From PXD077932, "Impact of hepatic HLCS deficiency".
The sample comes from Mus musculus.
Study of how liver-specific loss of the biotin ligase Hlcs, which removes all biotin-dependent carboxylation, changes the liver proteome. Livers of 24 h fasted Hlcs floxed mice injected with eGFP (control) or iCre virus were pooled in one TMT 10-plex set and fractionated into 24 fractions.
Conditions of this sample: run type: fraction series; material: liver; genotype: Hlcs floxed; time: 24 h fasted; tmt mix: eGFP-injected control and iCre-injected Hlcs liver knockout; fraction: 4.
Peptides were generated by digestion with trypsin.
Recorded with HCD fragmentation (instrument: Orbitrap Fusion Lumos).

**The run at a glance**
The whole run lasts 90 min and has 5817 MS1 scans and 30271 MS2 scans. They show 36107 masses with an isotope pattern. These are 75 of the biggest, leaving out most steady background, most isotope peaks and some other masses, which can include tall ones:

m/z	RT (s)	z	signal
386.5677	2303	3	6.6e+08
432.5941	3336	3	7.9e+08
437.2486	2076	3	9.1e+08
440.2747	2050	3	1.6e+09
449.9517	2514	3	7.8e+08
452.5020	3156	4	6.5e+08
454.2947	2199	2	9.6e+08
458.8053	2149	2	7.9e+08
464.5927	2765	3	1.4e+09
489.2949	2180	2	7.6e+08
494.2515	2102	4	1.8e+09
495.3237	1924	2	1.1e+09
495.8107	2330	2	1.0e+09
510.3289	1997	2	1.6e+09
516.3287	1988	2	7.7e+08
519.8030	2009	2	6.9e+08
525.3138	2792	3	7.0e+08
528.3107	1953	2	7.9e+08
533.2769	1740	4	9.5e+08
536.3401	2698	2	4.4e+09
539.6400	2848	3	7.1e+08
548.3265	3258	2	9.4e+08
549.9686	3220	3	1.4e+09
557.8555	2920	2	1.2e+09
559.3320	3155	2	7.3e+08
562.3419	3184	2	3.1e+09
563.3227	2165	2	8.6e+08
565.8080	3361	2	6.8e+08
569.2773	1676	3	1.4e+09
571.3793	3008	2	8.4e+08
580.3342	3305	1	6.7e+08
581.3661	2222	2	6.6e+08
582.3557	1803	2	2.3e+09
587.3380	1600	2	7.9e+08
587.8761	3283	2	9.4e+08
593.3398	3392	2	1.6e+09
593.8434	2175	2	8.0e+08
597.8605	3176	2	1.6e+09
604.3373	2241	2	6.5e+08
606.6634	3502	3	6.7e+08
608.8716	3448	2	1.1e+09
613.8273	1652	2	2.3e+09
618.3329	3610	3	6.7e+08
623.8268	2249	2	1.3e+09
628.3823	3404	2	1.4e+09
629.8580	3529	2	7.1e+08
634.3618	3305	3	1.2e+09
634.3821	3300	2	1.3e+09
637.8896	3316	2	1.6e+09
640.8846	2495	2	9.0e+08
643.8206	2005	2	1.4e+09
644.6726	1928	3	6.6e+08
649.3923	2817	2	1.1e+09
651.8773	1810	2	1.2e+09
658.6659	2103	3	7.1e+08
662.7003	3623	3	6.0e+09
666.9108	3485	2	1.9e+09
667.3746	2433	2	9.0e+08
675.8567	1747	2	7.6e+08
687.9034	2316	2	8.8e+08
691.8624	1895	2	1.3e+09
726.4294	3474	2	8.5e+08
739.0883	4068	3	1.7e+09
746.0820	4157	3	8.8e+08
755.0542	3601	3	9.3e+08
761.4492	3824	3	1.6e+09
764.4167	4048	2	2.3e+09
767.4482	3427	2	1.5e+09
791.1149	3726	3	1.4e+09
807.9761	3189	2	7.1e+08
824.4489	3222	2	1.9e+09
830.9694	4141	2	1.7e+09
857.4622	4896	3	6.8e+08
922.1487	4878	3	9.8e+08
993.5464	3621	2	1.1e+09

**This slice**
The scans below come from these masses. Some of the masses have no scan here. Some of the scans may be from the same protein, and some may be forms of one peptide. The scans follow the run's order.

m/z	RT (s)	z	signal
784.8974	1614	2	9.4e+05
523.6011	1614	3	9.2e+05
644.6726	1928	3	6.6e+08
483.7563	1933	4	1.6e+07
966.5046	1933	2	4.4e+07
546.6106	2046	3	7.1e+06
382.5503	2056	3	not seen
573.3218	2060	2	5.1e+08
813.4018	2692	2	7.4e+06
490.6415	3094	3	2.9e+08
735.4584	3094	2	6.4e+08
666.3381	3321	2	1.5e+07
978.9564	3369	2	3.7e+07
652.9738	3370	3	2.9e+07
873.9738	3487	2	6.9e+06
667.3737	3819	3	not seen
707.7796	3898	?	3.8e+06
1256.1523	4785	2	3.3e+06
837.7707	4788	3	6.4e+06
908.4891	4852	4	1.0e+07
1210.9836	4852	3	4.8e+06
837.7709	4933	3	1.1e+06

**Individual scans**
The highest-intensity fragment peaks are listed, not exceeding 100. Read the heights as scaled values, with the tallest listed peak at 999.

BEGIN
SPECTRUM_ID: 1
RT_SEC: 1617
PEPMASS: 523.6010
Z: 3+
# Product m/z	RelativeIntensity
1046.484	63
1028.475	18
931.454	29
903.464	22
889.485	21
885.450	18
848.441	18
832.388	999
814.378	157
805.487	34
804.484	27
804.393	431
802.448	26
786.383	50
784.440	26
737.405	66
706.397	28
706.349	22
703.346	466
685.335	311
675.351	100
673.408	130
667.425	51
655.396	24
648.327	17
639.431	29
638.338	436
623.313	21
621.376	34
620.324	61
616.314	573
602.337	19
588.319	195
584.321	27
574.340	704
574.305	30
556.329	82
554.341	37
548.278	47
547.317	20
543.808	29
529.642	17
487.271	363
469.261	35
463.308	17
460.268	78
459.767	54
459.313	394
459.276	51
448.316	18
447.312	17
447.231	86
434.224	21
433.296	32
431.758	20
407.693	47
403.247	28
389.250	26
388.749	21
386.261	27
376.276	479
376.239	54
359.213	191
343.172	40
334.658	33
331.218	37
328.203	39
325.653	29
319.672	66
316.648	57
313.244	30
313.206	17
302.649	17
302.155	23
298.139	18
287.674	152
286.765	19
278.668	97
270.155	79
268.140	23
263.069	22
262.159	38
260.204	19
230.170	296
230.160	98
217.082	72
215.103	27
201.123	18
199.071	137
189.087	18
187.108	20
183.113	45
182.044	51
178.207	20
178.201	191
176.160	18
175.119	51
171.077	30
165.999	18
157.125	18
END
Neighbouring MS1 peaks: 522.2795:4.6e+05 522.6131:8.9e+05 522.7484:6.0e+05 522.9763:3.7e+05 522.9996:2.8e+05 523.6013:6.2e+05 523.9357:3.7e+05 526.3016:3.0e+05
Assignments:
187.108 → internal-VD-CO
189.087 → internal-ES-CO
199.071 → internal-ES-H2O
215.103 → internal-VD
217.082 → internal-ES
230.160 → y_2-CH4SO²⁺
230.170 → tag ion
262.159 → y_2²⁺
263.069 → internal-DM[+15.9949]
287.674 → y_3-CH4SO²⁺
319.672 → y_3²⁺
331.218 → a_1
359.213 → b_1
376.276 → y_1
459.276 → a_2
459.313 → y_2-CH4SO
469.261 → b_2-H2O
487.271 → b_2
574.340 → y_3-CH4SO
588.319 → a_3
616.314 → b_3
620.324 → y_3-H2O
638.338 → y_3
673.408 → y_4-CH4SO
675.351 → a_4
685.335 → b_4-H2O
703.346 → b_4
737.405 → y_4
802.448 → y_5-CH4SO
804.393 → a_5
814.378 → b_5-H2O
832.388 → b_5
848.441 → y_5-H2O
889.485 → y_6-CH4SO
903.464 → a_6
931.454 → b_6
1028.475 → b_7-H2O
1046.484 → b_7
Interpretation: [+229.1629]-EQESEVDM[+15.9949]K[+229.1629]
Match confidence: 99%

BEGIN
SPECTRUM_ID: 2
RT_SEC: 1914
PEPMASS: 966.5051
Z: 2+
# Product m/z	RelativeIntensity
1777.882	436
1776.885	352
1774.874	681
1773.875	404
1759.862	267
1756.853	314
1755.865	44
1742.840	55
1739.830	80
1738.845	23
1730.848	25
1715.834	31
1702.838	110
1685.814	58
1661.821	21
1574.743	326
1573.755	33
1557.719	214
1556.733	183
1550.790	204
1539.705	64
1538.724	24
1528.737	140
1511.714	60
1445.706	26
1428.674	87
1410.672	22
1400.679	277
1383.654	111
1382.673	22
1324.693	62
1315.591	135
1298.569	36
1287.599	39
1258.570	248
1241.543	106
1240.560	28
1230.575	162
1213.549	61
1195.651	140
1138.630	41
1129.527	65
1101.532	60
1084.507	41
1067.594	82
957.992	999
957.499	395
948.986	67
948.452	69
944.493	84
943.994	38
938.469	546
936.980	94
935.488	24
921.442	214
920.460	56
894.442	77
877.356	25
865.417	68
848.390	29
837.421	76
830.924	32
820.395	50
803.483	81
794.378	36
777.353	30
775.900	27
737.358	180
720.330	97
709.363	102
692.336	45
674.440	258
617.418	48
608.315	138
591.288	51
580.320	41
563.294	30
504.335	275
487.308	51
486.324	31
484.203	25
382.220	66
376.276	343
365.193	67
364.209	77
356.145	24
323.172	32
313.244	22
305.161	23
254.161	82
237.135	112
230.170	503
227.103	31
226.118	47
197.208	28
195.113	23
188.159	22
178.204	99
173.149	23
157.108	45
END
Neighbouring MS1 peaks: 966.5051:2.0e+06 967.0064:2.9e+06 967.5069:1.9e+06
Assignments:
226.118 → internal-PQ
227.103 → internal-PE
230.170 → tag ion
237.135 → b_2-NH3
254.161 → b_2
323.172 → internal-PQP
356.145 → internal-PEE
364.209 → b_3-H2O
365.193 → b_3-NH3
376.276 → y_1
382.220 → b_3
484.203 → internal-QPEE
486.324 → y_2-H2O
487.308 → y_2-NH3
504.335 → y_2
580.320 → a_5
591.288 → b_5-NH3
608.315 → b_5
617.418 → y_3
674.440 → y_4
709.363 → a_6
720.330 → b_6-NH3
737.358 → b_6
775.900 → y_12²⁺
777.353 → b_7-NH3
794.378 → b_7
803.483 → y_5
830.924 → y_13-H2O²⁺
837.421 → a_8
848.390 → b_8-NH3
865.417 → b_8
948.452 → b_9-H2O
957.499 → p-H2O²⁺
957.992 → p-NH3²⁺
1067.594 → y_7
1101.532 → a_10
1129.527 → b_10
1138.630 → y_8
1195.651 → y_9
1230.575 → a_11
1240.560 → b_11-H2O
1241.543 → b_11-NH3
1258.570 → b_11
1287.599 → a_12
1298.569 → b_12-NH3
1315.591 → b_12
1324.693 → y_10
1400.679 → a_13
1410.672 → b_13-H2O
1428.674 → b_13
1528.737 → a_14
1538.724 → b_14-H2O
1539.705 → b_14-NH3
1550.790 → y_12
1556.733 → b_14
1661.821 → y_13-NH3
Interpretation: RPQPEEGATYEGIQK[+229.1629]
Match confidence: 99%

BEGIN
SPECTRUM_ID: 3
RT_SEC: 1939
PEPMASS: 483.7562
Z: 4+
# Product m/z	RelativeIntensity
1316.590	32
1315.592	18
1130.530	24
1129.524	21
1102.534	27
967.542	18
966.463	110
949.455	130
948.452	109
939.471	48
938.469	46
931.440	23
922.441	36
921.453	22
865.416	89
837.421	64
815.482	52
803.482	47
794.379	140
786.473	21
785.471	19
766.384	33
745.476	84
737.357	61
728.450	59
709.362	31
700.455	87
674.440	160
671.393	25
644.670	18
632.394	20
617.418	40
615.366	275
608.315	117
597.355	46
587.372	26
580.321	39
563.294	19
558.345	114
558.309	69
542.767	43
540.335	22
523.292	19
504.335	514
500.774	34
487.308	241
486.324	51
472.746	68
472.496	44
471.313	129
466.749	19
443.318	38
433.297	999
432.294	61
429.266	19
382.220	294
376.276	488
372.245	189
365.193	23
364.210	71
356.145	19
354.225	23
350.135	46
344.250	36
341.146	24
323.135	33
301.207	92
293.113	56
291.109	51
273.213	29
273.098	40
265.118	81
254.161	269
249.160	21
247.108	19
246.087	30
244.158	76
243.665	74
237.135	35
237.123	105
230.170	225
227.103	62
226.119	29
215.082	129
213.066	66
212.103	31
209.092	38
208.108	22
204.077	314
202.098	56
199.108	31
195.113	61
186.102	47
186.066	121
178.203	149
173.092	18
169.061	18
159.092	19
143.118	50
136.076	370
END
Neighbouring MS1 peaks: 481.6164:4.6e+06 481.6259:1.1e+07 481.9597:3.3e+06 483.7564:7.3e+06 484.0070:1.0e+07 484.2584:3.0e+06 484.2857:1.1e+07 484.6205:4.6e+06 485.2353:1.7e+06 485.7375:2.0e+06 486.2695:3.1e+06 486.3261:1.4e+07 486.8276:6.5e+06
The same neutral mass as scan 2, at another charge and at about the same time. The peaks in common include that scan's b_8, b_10, b_12, y_1, y_2, y_3, y_4 and y_5.
Assignments:
136.076 → imm Y
230.170 → tag ion
237.135 → b_2-NH3
244.158 → y_2-NH3²⁺
254.161 → b_2
350.135 → internal-YEG
354.225 → a_3
356.145 → internal-PEE
364.210 → b_3-H2O
365.193 → b_3-NH3
376.276 → y_1
382.220 → b_3
486.324 → y_2-H2O
487.308 → y_2-NH3
504.335 → y_2
580.321 → a_5
608.315 → b_5
617.418 → y_3
644.670 → p³⁺
674.440 → y_4
709.362 → a_6
737.357 → b_6
766.384 → a_7
785.471 → y_5-H2O
794.379 → b_7
803.482 → y_5
837.421 → a_8
865.416 → b_8
938.469 → a_9
939.471 → a_9 iso1
948.452 → b_9-H2O
949.455 → b_9-H2O iso1
966.463 → b_9
1129.524 → b_10
1130.530 → b_10 iso1
1315.592 → b_12
Interpretation: RPQPEEGATYEGIQK[+229.1629]
Match confidence: 99%

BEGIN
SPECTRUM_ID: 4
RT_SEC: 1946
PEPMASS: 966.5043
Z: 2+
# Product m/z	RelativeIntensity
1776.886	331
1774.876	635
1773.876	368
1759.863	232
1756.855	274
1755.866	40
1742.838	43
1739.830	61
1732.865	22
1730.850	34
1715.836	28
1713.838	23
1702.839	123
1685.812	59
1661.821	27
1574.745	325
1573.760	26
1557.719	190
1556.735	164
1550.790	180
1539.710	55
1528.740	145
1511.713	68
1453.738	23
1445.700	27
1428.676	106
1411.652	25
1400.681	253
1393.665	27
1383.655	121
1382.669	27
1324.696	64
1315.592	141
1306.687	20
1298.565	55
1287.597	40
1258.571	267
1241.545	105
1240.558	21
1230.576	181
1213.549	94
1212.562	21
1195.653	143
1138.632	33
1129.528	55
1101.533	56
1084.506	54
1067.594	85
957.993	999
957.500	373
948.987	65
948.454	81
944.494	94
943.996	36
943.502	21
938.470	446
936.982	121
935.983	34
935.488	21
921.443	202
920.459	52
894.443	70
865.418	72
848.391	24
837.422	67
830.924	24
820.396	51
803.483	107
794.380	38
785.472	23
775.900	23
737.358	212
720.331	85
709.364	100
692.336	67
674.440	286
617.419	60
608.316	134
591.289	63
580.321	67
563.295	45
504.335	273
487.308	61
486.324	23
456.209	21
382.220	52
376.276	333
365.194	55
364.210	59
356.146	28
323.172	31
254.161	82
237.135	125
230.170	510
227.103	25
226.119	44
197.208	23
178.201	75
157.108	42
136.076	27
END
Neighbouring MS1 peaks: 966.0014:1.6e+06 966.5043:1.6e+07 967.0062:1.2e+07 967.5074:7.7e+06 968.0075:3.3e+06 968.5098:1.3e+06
Same precursor as scan 2. The peaks in common include scan 2's y_4, y_5, y_7, y_8, y_9, y_10, y_12 and y_12²⁺.
Assignments:
136.076 → imm Y
226.119 → internal-PQ
227.103 → internal-PE
230.170 → tag ion
237.135 → b_2-NH3
254.161 → b_2
323.172 → internal-PQP
356.146 → internal-PEE
364.210 → b_3-H2O
365.194 → b_3-NH3
376.276 → y_1
382.220 → b_3
486.324 → y_2-H2O
487.308 → y_2-NH3
504.335 → y_2
580.321 → a_5
591.289 → b_5-NH3
608.316 → b_5
617.419 → y_3
674.440 → y_4
709.364 → a_6
720.331 → b_6-NH3
737.358 → b_6
775.900 → y_12²⁺
785.472 → y_5-H2O
794.380 → b_7
803.483 → y_5
830.924 → y_13-H2O²⁺
837.422 → a_8
848.391 → b_8-NH3
865.418 → b_8
948.454 → b_9-H2O
957.500 → p-H2O²⁺
957.993 → p-NH3²⁺
1067.594 → y_7
1101.533 → a_10
1129.528 → b_10
1138.632 → y_8
1195.653 → y_9
1230.576 → a_11
1240.558 → b_11-H2O
1241.545 → b_11-NH3
1258.571 → b_11
1287.597 → a_12
1298.565 → b_12-NH3
1306.687 → y_10-H2O
1315.592 → b_12
1324.696 → y_10
1400.681 → a_13
1411.652 → b_13-NH3
1428.676 → b_13
1453.738 → y_11
1528.740 → a_14
1539.710 → b_14-NH3
1550.790 → y_12
1556.735 → b_14
1661.821 → y_13-NH3
Interpretation: RPQPEEGATYEGIQK[+229.1629]
Match confidence: 99%

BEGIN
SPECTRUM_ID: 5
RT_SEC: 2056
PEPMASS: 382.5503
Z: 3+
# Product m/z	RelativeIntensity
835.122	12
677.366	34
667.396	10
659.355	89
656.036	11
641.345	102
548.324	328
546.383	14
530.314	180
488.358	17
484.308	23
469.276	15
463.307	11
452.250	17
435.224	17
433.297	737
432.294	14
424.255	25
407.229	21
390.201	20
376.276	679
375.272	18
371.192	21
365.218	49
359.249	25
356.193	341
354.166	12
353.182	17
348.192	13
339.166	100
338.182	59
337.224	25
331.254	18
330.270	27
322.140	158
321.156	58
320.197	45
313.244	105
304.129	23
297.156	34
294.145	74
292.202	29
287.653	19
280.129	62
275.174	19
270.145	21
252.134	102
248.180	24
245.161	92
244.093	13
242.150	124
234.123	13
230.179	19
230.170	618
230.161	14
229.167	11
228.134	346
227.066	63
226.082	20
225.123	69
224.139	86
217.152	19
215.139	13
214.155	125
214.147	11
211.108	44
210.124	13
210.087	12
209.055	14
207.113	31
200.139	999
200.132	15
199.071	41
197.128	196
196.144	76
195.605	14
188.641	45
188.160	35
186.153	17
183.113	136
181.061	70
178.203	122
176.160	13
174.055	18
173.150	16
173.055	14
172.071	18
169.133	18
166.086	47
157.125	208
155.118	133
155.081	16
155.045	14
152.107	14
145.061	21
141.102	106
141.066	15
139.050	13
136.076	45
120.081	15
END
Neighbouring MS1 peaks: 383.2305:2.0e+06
Assignments:
145.061 → internal-DG-CO
173.055 → internal-DG
188.641 → y_1²⁺
200.139 → a_2
210.124 → b_2-H2O
211.108 → b_2-NH3
214.155 → internal-IQ-CO
217.152 → y_2²⁺
228.134 → b_2
230.170 → tag ion
242.150 → internal-IQ
338.182 → b_3-H2O
339.166 → b_3-NH3
353.182 → internal-QLE-H2O
356.193 → b_3
359.249 → y_1-NH3
371.192 → internal-QLE
376.276 → y_1
433.297 → y_2
452.250 → b_4-NH3
469.276 → b_4
530.314 → y_3-H2O
548.324 → y_3
659.355 → y_4-H2O
677.366 → y_4
Interpretation: NIQLEDGK[+229.1629]
Match confidence: 99%

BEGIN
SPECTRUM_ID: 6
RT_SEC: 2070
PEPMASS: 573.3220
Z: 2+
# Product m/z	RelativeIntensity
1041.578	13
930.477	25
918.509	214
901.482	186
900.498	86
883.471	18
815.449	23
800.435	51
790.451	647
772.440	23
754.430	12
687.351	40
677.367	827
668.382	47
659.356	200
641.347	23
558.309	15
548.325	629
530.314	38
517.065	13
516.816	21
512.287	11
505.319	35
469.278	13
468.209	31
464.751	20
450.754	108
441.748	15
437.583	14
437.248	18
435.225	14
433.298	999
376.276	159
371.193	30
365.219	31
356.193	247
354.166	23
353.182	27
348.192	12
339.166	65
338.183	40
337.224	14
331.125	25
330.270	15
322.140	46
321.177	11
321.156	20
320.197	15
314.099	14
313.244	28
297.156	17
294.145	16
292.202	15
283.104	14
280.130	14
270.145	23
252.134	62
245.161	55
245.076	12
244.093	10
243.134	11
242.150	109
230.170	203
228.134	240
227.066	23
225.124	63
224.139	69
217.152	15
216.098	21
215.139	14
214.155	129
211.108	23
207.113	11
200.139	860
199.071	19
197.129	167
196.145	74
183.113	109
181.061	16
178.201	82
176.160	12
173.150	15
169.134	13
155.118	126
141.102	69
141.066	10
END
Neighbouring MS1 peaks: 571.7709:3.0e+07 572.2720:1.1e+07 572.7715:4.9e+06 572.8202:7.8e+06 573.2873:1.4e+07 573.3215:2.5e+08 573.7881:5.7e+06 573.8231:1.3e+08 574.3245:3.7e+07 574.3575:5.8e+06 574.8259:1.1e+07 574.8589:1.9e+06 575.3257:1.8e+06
Same neutral mass as scan 5, in a different charge state and at about the same time. The peaks in common include that scan's b_2, b_3, b_4, y_1, y_2, y_3 and y_4.
Assignments:
200.139 → a_2
211.108 → b_2-NH3
214.155 → internal-IQ-CO
215.139 → internal-LE-CO
225.124 → internal-LE-H2O
227.066 → internal-ED-H2O
228.134 → b_2
230.170 → tag ion
242.150 → internal-IQ
243.134 → internal-LE
245.076 → internal-ED
338.183 → b_3-H2O
339.166 → b_3-NH3
353.182 → internal-QLE-H2O
356.193 → b_3
371.193 → internal-QLE
376.276 → y_1
433.298 → y_2
450.754 → y_6-H2O²⁺
469.278 → b_4
530.314 → y_3-H2O
548.325 → y_3
659.356 → y_4-H2O
677.367 → y_4
772.440 → y_5-H2O
790.451 → y_5
900.498 → y_6-H2O
901.482 → y_6-NH3
918.509 → y_6
Interpretation: NIQLEDGK[+229.1629]
Match confidence: 99%

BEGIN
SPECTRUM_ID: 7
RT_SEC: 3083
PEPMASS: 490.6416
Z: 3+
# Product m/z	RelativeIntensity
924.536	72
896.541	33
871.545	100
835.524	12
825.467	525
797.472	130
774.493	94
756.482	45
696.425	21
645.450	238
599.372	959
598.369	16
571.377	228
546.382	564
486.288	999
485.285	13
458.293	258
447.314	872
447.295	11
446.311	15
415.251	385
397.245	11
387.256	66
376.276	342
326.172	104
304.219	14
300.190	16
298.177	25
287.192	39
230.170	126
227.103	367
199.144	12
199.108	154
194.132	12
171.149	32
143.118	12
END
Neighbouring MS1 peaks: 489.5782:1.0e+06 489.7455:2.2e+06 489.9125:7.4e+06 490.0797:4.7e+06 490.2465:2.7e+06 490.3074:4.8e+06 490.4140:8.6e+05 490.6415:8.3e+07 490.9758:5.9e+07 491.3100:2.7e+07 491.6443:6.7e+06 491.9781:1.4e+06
Assignments:
171.149 → internal-VV-CO
199.108 → internal-PE-CO
199.144 → internal-VV
227.103 → internal-PE
230.170 → tag ion
287.192 → b_1
326.172 → internal-PEV
376.276 → y_1
387.256 → a_2
415.251 → b_2
447.314 → y_2
458.293 → a_3
486.288 → b_3
546.382 → y_3
571.377 → a_4
599.372 → b_4
645.450 → y_4
696.425 → b_5
756.482 → y_5-H2O
774.493 → y_5
797.472 → a_6
825.467 → b_6
871.545 → y_6
896.541 → a_7
924.536 → b_7
Interpretation: [+229.1629]-GQALPEVVAK[+229.1629]
Match confidence: 99%

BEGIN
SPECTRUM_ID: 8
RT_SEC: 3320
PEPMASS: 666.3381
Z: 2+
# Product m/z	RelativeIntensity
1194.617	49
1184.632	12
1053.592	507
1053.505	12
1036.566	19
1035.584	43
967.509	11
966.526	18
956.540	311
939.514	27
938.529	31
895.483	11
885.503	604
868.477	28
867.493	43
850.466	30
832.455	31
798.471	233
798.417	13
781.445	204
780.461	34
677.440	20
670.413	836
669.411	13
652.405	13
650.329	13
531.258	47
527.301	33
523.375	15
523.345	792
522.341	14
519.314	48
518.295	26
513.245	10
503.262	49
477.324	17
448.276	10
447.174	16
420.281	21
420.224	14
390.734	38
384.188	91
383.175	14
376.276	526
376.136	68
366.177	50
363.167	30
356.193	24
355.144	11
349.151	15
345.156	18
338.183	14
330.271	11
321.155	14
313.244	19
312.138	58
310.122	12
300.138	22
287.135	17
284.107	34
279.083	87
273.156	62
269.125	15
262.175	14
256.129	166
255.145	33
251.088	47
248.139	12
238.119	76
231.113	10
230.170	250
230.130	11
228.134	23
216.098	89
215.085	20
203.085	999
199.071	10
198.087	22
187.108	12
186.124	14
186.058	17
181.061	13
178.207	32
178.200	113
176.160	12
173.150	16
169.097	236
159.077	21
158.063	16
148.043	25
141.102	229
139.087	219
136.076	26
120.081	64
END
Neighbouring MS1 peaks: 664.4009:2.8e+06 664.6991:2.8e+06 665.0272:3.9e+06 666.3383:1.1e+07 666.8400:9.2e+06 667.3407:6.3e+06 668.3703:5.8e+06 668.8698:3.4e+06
Assignments:
120.081 → imm F
141.102 → internal-PA-CO
159.077 → internal-AS
169.097 → internal-PA
198.087 → internal-SQ-H2O
215.085 → b_2-CH4SO
216.098 → internal-SQ
230.170 → tag ion
238.119 → internal-PAS-H2O
251.088 → a_2
256.129 → internal-PAS
269.125 → internal-ASQ-H2O
279.083 → b_2
287.135 → internal-ASQ
300.138 → internal-MPA
312.138 → b_3-CH4SO
345.156 → internal-SQF-H2O
363.167 → internal-SQF
376.136 → b_3
376.276 → y_1
383.175 → b_4-CH4SO
384.188 → internal-PASQ
447.174 → b_4
518.295 → y_7-H2O²⁺
523.345 → y_2
527.301 → y_7²⁺
531.258 → internal-PASQF
652.405 → y_3-H2O
670.413 → y_3
780.461 → y_4-H2O
781.445 → y_4-NH3
798.471 → y_4
867.493 → y_5-H2O
868.477 → y_5-NH3
885.503 → y_5
938.529 → y_6-H2O
939.514 → y_6-NH3
956.540 → y_6
1035.584 → y_7-H2O
1036.566 → y_7-NH3
1053.592 → y_7
1184.632 → y_8
Interpretation: M[+15.9949]MPASQFFK[+229.1629]
Match confidence: 95%

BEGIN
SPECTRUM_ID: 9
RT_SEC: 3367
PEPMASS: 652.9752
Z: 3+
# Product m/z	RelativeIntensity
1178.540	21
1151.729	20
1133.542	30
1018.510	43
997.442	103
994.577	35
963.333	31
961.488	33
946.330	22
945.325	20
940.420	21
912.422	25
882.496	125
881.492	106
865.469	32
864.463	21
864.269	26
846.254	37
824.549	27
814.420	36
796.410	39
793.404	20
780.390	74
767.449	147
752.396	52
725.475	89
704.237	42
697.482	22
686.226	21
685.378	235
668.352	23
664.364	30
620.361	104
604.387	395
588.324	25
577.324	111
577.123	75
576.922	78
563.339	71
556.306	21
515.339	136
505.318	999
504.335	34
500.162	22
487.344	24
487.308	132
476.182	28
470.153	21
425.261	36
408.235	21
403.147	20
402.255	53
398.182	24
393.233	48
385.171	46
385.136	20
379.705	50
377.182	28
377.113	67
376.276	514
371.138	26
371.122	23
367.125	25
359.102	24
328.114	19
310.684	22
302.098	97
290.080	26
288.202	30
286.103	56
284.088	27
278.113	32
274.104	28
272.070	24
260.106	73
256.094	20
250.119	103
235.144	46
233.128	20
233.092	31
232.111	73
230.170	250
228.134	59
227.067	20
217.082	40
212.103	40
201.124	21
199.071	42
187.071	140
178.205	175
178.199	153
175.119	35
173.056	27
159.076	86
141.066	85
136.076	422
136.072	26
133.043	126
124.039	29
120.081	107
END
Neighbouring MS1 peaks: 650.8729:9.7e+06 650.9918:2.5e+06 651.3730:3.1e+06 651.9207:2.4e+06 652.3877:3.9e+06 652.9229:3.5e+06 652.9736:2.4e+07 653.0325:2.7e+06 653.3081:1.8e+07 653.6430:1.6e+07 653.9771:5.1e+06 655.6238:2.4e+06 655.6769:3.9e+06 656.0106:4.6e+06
Assignments:
133.043 → imm C(cam)
136.076 → imm Y
159.076 → a_2
173.056 → internal-DG
187.071 → b_2
199.071 → internal-ES-H2O
217.082 → internal-ES
228.134 → internal-IN
230.170 → tag ion
232.111 → internal-C[+57.0215]V-CO
250.119 → internal-NY-CO
260.106 → internal-C[+57.0215]V
272.070 → internal-EC[+57.0215]-H2O
274.104 → a_3
278.113 → internal-NY
284.088 → b_3-H2O
290.080 → internal-EC[+57.0215]
302.098 → b_3
359.102 → internal-SEC[+57.0215]-H2O
376.276 → y_1
377.113 → internal-SEC[+57.0215]
377.182 → internal-NYV
403.147 → internal-GESE
470.153 → b_5-H2O
476.182 → internal-SEC[+57.0215]V
487.308 → y_2-H2O
505.318 → y_2
604.387 → y_3
686.226 → b_7-H2O
704.237 → b_7
767.449 → y_4
846.254 → b_8-H2O
864.269 → b_8
864.463 → y_5-NH3
881.492 → y_5
945.325 → b_9-H2O
946.330 → b_9-H2O iso1
963.333 → b_9
994.577 → y_6
Interpretation: GEDGESEC[+57.0215]VINYVEK[+229.1629]
Match confidence: 99%

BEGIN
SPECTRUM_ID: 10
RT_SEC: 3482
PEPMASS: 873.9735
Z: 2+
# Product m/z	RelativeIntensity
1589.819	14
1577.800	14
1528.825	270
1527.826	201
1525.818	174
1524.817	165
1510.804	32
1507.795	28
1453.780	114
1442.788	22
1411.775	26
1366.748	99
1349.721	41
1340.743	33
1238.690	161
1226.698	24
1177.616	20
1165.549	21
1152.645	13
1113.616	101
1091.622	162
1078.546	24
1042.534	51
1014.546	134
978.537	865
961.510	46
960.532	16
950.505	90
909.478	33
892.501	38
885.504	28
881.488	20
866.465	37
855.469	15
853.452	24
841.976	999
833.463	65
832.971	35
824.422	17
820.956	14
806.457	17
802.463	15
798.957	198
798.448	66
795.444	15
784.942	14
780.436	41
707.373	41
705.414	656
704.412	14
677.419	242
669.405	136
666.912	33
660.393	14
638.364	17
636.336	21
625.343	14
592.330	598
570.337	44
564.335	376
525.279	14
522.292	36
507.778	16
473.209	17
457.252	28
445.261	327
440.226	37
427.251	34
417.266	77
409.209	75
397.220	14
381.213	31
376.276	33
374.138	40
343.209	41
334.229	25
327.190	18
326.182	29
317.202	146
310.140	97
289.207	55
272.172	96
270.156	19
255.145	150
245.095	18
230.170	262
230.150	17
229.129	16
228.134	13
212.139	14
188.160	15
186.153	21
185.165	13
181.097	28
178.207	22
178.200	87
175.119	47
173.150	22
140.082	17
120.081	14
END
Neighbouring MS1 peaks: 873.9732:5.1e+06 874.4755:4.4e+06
Assignments:
120.081 → imm F
175.119 → y_1
230.170 → tag ion
255.145 → y_2-NH3
272.172 → y_2
289.207 → a_1
317.202 → b_1
326.182 → y_3-NH3
343.209 → y_3
374.138 → internal-PM[+15.9949]E
417.266 → a_2
427.251 → b_2-H2O
440.226 → y_4-NH3
445.261 → b_2
457.252 → y_4
473.209 → internal-PM[+15.9949]EV
564.335 → a_3
570.337 → y_5
592.330 → b_3
669.405 → y_6
677.419 → a_4
705.414 → b_4
780.436 → y_7-H2O
798.448 → y_7
802.463 → b_5
841.976 → p-CH4SO²⁺
881.488 → y_8-CH4SO
885.504 → b_6-CH4SO
978.537 → y_9-CH4SO
1014.546 → b_7-CH4SO
1042.534 → y_9
1078.546 → b_7
1091.622 → y_10-CH4SO
1113.616 → b_8-CH4SO
1177.616 → b_8
1226.698 → b_9-CH4SO
1238.690 → y_11-CH4SO
1340.743 → b_10-CH4SO
1366.748 → y_12-CH4SO
1411.775 → b_11-CH4SO
Interpretation: [+229.1629]-SQFIPM[+15.9949]EVINAPR
Match confidence: 99%

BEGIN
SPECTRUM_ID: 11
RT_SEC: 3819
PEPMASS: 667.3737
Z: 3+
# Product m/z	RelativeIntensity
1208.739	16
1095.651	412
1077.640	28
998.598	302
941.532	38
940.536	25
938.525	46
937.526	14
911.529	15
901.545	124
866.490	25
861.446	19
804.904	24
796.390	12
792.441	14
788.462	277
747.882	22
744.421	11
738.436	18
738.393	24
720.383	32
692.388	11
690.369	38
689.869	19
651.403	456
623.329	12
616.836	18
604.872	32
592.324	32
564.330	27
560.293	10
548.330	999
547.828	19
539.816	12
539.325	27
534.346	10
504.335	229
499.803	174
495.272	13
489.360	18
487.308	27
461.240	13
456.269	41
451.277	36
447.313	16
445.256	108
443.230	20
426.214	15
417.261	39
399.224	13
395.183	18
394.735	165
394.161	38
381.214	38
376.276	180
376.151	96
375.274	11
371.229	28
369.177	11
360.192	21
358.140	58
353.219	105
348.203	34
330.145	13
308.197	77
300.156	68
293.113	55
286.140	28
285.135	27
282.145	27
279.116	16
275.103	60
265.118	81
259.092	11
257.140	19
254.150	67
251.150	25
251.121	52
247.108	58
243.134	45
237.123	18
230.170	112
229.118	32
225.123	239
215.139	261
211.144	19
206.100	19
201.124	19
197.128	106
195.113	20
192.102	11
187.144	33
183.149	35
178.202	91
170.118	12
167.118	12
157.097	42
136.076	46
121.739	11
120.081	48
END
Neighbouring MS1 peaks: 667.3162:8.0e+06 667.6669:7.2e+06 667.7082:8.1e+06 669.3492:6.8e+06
Assignments:
120.081 → imm F
136.076 → imm Y
157.097 → internal-GV
167.118 → internal-PP-CO
183.149 → internal-LP-CO
195.113 → internal-PP
201.124 → internal-VE-CO
211.144 → internal-LP
215.139 → a_2
225.123 → b_2-H2O
229.118 → internal-VE
230.170 → tag ion
237.123 → internal-YT-CO
243.134 → b_2
247.108 → internal-YT-H2O
251.150 → internal-LH
257.140 → internal-HF-CO
265.118 → internal-YT
275.103 → internal-EY-H2O
282.145 → b_3-H2O
285.135 → internal-HF
286.140 → internal-GVE
293.113 → internal-EY
300.156 → b_3
308.197 → internal-LPP
348.203 → internal-PLH
371.229 → a_4
376.151 → internal-EYT-H2O
376.276 → y_1
381.214 → b_4-H2O
394.161 → internal-EYT
394.735 → y_4²⁺
399.224 → b_4
445.256 → internal-PPLH
451.277 → y_5²⁺
487.308 → y_2-NH3
495.272 → internal-PLHF
499.803 → y_6²⁺
504.335 → y_2
539.816 → y_7-NH3²⁺
548.330 → y_7²⁺
592.324 → internal-PPLHF
604.872 → y_8²⁺
623.329 → internal-PLHFQ
651.403 → y_3
720.383 → internal-PPLHFQ
788.462 → y_4
792.441 → y_11-H2O²⁺
901.545 → y_5
998.598 → y_6
1095.651 → y_7
1208.739 → y_8
Interpretation: ELGVEYTLPPLHFQK[+229.1629]
Match confidence: 99%

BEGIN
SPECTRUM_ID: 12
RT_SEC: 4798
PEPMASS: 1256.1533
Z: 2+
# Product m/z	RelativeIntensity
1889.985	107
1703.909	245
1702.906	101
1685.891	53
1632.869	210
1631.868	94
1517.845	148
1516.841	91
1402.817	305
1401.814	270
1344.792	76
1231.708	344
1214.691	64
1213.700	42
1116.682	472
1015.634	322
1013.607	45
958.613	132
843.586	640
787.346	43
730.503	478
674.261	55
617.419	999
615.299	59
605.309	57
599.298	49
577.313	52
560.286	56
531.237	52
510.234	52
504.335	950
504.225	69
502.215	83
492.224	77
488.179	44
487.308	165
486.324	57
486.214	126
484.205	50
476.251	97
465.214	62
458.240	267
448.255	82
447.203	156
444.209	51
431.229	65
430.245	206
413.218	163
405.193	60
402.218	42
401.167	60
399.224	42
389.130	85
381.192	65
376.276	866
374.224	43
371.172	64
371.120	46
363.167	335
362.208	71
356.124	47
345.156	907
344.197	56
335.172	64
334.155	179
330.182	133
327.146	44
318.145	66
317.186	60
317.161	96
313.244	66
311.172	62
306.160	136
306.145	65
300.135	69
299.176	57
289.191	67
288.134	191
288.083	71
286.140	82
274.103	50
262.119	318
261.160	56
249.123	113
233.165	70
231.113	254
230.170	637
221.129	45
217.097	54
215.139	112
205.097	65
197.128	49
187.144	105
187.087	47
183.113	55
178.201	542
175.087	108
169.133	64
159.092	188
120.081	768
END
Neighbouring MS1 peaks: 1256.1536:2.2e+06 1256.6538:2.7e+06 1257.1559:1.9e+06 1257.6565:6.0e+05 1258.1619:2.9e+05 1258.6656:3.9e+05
Assignments:
120.081 → imm F
159.092 → imm W
187.144 → internal-TI-CO
197.128 → internal-TI-H2O
205.097 → internal-GF
215.139 → internal-TI
221.129 → internal-FT-CO
230.170 → tag ion
231.113 → internal-FT-H2O
233.165 → internal-IF-CO
249.123 → internal-FT
261.160 → internal-IF
262.119 → b_3
274.103 → internal-DTG
286.140 → internal-DGL
288.083 → internal-DDG
288.134 → internal-GFT-H2O
306.145 → internal-GFT
306.160 → internal-FW-CO
334.155 → internal-FW
335.172 → a_4
344.197 → internal-FTI-H2O
345.156 → b_4-H2O
362.208 → internal-FTI
363.167 → b_4
376.276 → y_1
389.130 → internal-DTGD
399.224 → internal-GDLL
401.167 → internal-DDGL
405.193 → internal-FWA
448.255 → a_5
458.240 → b_5-H2O
476.251 → b_5
486.324 → y_2-H2O
487.308 → y_2-NH3
488.179 → internal-WADD
504.335 → y_2
605.309 → b_6-H2O
617.419 → y_3
730.503 → y_4
843.586 → y_5
958.613 → y_6
1015.634 → y_7
1116.682 → y_8
1213.700 → y_9-H2O
1214.691 → y_9-NH3
1231.708 → y_9
1344.792 → y_10
1401.814 → y_11
1402.817 → y_11 iso1
1516.841 → y_12
1517.845 → y_12 iso1
1631.868 → y_13
1685.891 → y_14-NH3
1702.906 → y_14
Interpretation: GGFTIFWADDGLDTGDLLLQK[+229.1629]
Match confidence: 99%

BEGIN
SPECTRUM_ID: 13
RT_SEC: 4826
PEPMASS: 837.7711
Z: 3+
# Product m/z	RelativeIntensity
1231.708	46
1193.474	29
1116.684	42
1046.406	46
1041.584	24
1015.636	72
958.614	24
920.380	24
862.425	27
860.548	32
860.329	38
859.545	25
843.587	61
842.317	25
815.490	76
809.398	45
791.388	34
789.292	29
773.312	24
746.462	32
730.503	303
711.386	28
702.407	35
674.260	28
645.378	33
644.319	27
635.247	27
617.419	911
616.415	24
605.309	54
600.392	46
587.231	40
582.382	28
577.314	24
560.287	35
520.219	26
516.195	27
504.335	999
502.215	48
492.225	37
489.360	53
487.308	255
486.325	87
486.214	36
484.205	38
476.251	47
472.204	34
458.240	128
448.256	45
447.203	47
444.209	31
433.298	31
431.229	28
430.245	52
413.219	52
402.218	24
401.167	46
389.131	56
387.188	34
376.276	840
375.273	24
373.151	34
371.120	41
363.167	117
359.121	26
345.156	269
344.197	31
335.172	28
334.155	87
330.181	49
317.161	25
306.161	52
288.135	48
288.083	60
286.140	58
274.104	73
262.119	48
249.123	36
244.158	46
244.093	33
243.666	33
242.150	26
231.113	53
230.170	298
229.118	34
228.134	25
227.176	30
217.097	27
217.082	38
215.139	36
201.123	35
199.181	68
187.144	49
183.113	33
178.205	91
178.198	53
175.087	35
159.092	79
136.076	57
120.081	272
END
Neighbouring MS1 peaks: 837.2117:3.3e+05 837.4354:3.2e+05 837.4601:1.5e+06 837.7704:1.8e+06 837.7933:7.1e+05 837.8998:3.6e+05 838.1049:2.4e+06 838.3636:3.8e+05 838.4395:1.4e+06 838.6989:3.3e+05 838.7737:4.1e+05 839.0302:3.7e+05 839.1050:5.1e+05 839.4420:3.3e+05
Same neutral mass as scan 12, at another charge and at about the same time. The peaks in common include that scan's y_2, y_3, y_4, y_5, y_6, y_7, y_8 and y_9.
Assignments:
120.081 → imm F
159.092 → imm W
187.144 → internal-TI-CO
199.181 → internal-LL-CO
201.123 → internal-LD-CO
215.139 → internal-TI
217.082 → internal-DT
227.176 → internal-LL
229.118 → internal-LD
230.170 → tag ion
231.113 → internal-FT-H2O
242.150 → internal-LQ
244.158 → y_2-NH3²⁺
249.123 → internal-FT
262.119 → b_3
274.104 → internal-DTG
286.140 → internal-DGL
288.083 → internal-DDG
306.161 → internal-FW-CO
334.155 → internal-FW
335.172 → a_4
345.156 → b_4-H2O
359.121 → internal-ADDG
363.167 → b_4
373.151 → internal-WAD
376.276 → y_1
387.188 → internal-GLDT
389.131 → internal-DTGD
401.167 → internal-DDGL
448.256 → a_5
458.240 → b_5-H2O
476.251 → b_5
486.325 → y_2-H2O
487.308 → y_2-NH3
504.335 → y_2
520.219 → internal-FWAD
600.392 → y_3-NH3
605.309 → b_6-H2O
617.419 → y_3
730.503 → y_4
791.388 → b_7-H2O
809.398 → b_7
843.587 → y_5
862.425 → b_8-H2O
958.614 → y_6
1015.636 → y_7
1116.684 → y_8
1231.708 → y_9
Interpretation: GGFTIFWADDGLDTGDLLLQK[+229.1629]
Match confidence: 99%

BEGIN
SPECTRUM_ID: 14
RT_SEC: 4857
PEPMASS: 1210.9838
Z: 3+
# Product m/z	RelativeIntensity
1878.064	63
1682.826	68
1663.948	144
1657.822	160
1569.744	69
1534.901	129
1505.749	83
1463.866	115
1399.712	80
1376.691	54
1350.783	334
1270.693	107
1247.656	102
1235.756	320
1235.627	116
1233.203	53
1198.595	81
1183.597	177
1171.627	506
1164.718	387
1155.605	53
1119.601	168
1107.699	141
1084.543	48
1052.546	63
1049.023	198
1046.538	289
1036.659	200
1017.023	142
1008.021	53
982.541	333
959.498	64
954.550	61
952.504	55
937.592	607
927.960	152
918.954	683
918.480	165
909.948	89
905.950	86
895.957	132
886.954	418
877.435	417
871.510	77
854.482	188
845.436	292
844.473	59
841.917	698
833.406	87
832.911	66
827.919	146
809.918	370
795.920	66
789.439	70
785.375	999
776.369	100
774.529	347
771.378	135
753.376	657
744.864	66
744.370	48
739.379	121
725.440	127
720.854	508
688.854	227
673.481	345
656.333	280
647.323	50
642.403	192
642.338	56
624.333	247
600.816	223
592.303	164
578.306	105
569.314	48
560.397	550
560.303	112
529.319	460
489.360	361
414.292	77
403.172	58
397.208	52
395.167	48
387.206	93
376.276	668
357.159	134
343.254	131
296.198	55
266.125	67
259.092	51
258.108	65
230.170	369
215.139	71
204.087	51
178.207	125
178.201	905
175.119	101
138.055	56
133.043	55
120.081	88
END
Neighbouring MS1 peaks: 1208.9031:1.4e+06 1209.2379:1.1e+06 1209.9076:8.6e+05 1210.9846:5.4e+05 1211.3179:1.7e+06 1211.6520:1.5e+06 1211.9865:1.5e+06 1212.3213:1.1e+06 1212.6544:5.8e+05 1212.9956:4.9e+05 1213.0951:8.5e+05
Assignments:
215.139 → internal-TI
230.170 → tag ion
258.108 → internal-EQ
259.092 → internal-EE
266.125 → internal-QH
343.254 → b_1
376.276 → y_1
395.167 → internal-EQH
414.292 → b_2
489.360 → y_2
529.319 → b_3
560.397 → y_3
592.303 → b_8²⁺
642.403 → b_4
647.323 → b_9-H2O²⁺
656.333 → b_9²⁺
673.481 → y_4
720.854 → b_10²⁺
725.440 → b_5-CH4SO
774.529 → y_5
776.369 → b_11-H2O²⁺
785.375 → b_11²⁺
789.439 → b_5
832.911 → b_12-H2O²⁺
833.406 → b_12-NH3²⁺
841.917 → b_12²⁺
854.482 → b_6-CH4SO
877.435 → b_13²⁺
918.480 → b_6
918.954 → b_14-H2O²⁺
927.960 → b_14²⁺
937.592 → y_6
982.541 → b_7-CH4SO
1036.659 → y_7
1046.538 → b_7
1049.023 → b_16²⁺
1084.543 → b_17²⁺
1107.699 → y_8
1119.601 → b_8-CH4SO
1155.605 → a_8
1164.718 → y_9
1183.597 → b_8
1198.595 → b_19²⁺
1235.756 → y_10
1247.656 → b_9-CH4SO
1350.783 → y_11
1463.866 → y_12
1505.749 → b_11-CH4SO
1534.901 → y_13
1569.744 → b_11
1663.948 → y_14
1682.826 → b_12
1878.064 → y_16
Interpretation: [+229.1629]-LADLM[+15.9949]EQHQEELATIEALDAGAVYTLALK[+229.1629]
Match confidence: 99%

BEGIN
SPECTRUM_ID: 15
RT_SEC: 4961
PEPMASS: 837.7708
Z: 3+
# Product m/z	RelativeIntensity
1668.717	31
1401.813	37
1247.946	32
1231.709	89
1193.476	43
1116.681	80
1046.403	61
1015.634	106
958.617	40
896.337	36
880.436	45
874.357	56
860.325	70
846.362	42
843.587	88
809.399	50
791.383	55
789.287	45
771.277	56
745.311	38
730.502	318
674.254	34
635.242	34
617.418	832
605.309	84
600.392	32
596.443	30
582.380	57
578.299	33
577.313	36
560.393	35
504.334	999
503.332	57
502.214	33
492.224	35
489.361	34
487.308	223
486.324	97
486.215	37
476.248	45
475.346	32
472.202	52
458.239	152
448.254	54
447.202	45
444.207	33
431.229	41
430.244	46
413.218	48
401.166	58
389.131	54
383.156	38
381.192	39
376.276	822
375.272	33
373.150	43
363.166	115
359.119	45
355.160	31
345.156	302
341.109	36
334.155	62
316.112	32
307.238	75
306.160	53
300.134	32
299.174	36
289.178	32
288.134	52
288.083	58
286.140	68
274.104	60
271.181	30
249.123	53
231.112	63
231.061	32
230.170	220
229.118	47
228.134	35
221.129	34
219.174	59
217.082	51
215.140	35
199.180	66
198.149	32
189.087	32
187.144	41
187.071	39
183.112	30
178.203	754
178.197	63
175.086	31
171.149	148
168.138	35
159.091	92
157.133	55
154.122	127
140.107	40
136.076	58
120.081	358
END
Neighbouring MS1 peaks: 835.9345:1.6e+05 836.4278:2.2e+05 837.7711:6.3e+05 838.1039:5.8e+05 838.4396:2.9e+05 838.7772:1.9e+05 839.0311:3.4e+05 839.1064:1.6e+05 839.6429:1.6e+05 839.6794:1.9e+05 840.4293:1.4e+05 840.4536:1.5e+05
Same precursor as scan 13, but 2 min later. Shared peaks include scan 13's y_2, y_3, y_4, y_5, y_6, y_7, y_8 and y_9.
Assignments:
120.081 → imm F
159.091 → imm W
187.071 → internal-AD
187.144 → internal-TI-CO
189.087 → internal-DT-CO
215.140 → internal-TI
217.082 → internal-DT
221.129 → internal-FT-CO
229.118 → internal-LD
230.170 → tag ion
231.061 → internal-DD
231.112 → internal-FT-H2O
249.123 → internal-FT
274.104 → internal-DTG
286.140 → internal-DGL
288.083 → internal-DDG
306.160 → internal-FW-CO
334.155 → internal-FW
345.156 → b_4-H2O
359.119 → internal-ADDG
363.166 → b_4
373.150 → internal-WAD
376.276 → y_1
389.131 → internal-DTGD
401.166 → internal-DDGL
448.254 → a_5
458.239 → b_5-H2O
476.248 → b_5
486.324 → y_2-H2O
487.308 → y_2-NH3
504.334 → y_2
600.392 → y_3-NH3
605.309 → b_6-H2O
617.418 → y_3
730.502 → y_4
791.383 → b_7-H2O
809.399 → b_7
843.587 → y_5
880.436 → b_8
958.617 → y_6
1015.634 → y_7
1116.681 → y_8
1231.709 → y_9
1401.813 → y_11
1668.717 → b_16
Interpretation: GGFTIFWADDGLDTGDLLLQK[+229.1629]
Match confidence: 99%

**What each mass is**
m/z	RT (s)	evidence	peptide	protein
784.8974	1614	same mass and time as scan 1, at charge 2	[+229.1629]-EQESEVDM[+15.9949]K[+229.1629]	Ndufs8
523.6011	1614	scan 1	[+229.1629]-EQESEVDM[+15.9949]K[+229.1629]	Ndufs8
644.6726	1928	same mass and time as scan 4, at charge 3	RPQPEEGATYEGIQK[+229.1629]	Aldh1l1
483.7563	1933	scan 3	RPQPEEGATYEGIQK[+229.1629]	Aldh1l1
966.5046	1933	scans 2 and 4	RPQPEEGATYEGIQK[+229.1629]	Aldh1l1
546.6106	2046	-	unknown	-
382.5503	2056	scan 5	NIQLEDGK[+229.1629]	Aldh1l1
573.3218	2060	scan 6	NIQLEDGK[+229.1629]	Aldh1l1
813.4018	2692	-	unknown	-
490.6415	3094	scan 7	[+229.1629]-GQALPEVVAK[+229.1629]	Aldh1l1
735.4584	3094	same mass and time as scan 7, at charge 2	[+229.1629]-GQALPEVVAK[+229.1629]	Aldh1l1
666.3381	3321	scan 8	M[+15.9949]MPASQFFK[+229.1629]	Aldh1l1
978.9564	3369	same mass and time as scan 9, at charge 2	GEDGESEC[+57.0215]VINYVEK[+229.1629]	Aldh1l1
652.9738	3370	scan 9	GEDGESEC[+57.0215]VINYVEK[+229.1629]	Aldh1l1
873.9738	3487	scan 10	[+229.1629]-SQFIPM[+15.9949]EVINAPR	Aldh1l1
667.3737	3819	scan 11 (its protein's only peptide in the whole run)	ELGVEYTLPPLHFQK[+229.1629]	Mrps15 (rests on one peptide)
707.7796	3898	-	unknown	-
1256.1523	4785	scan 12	GGFTIFWADDGLDTGDLLLQK[+229.1629]	Aldh1l1
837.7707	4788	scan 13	GGFTIFWADDGLDTGDLLLQK[+229.1629]	Aldh1l1
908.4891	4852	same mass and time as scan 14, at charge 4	[+229.1629]-LADLM[+15.9949]EQHQEELATIEALDAGAVYTLALK[+229.1629]	Aldh1l1
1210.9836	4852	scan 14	[+229.1629]-LADLM[+15.9949]EQHQEELATIEALDAGAVYTLALK[+229.1629]	Aldh1l1
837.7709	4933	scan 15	GGFTIFWADDGLDTGDLLLQK[+229.1629]	Aldh1l1

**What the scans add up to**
- Scans 2, 3, 4, 5, 6, 7, 8, 9, 10, 12, 13, 14 and 15: 8 peptides of Cytosolic 10-formyltetrahydrofolate dehydrogenase (Aldh1l1, Q8R0Y6). These scans cover residues 63-72, 87-99, 130-150, 191-205, 291-307, 397-411 and 492-520 of its 902 residues.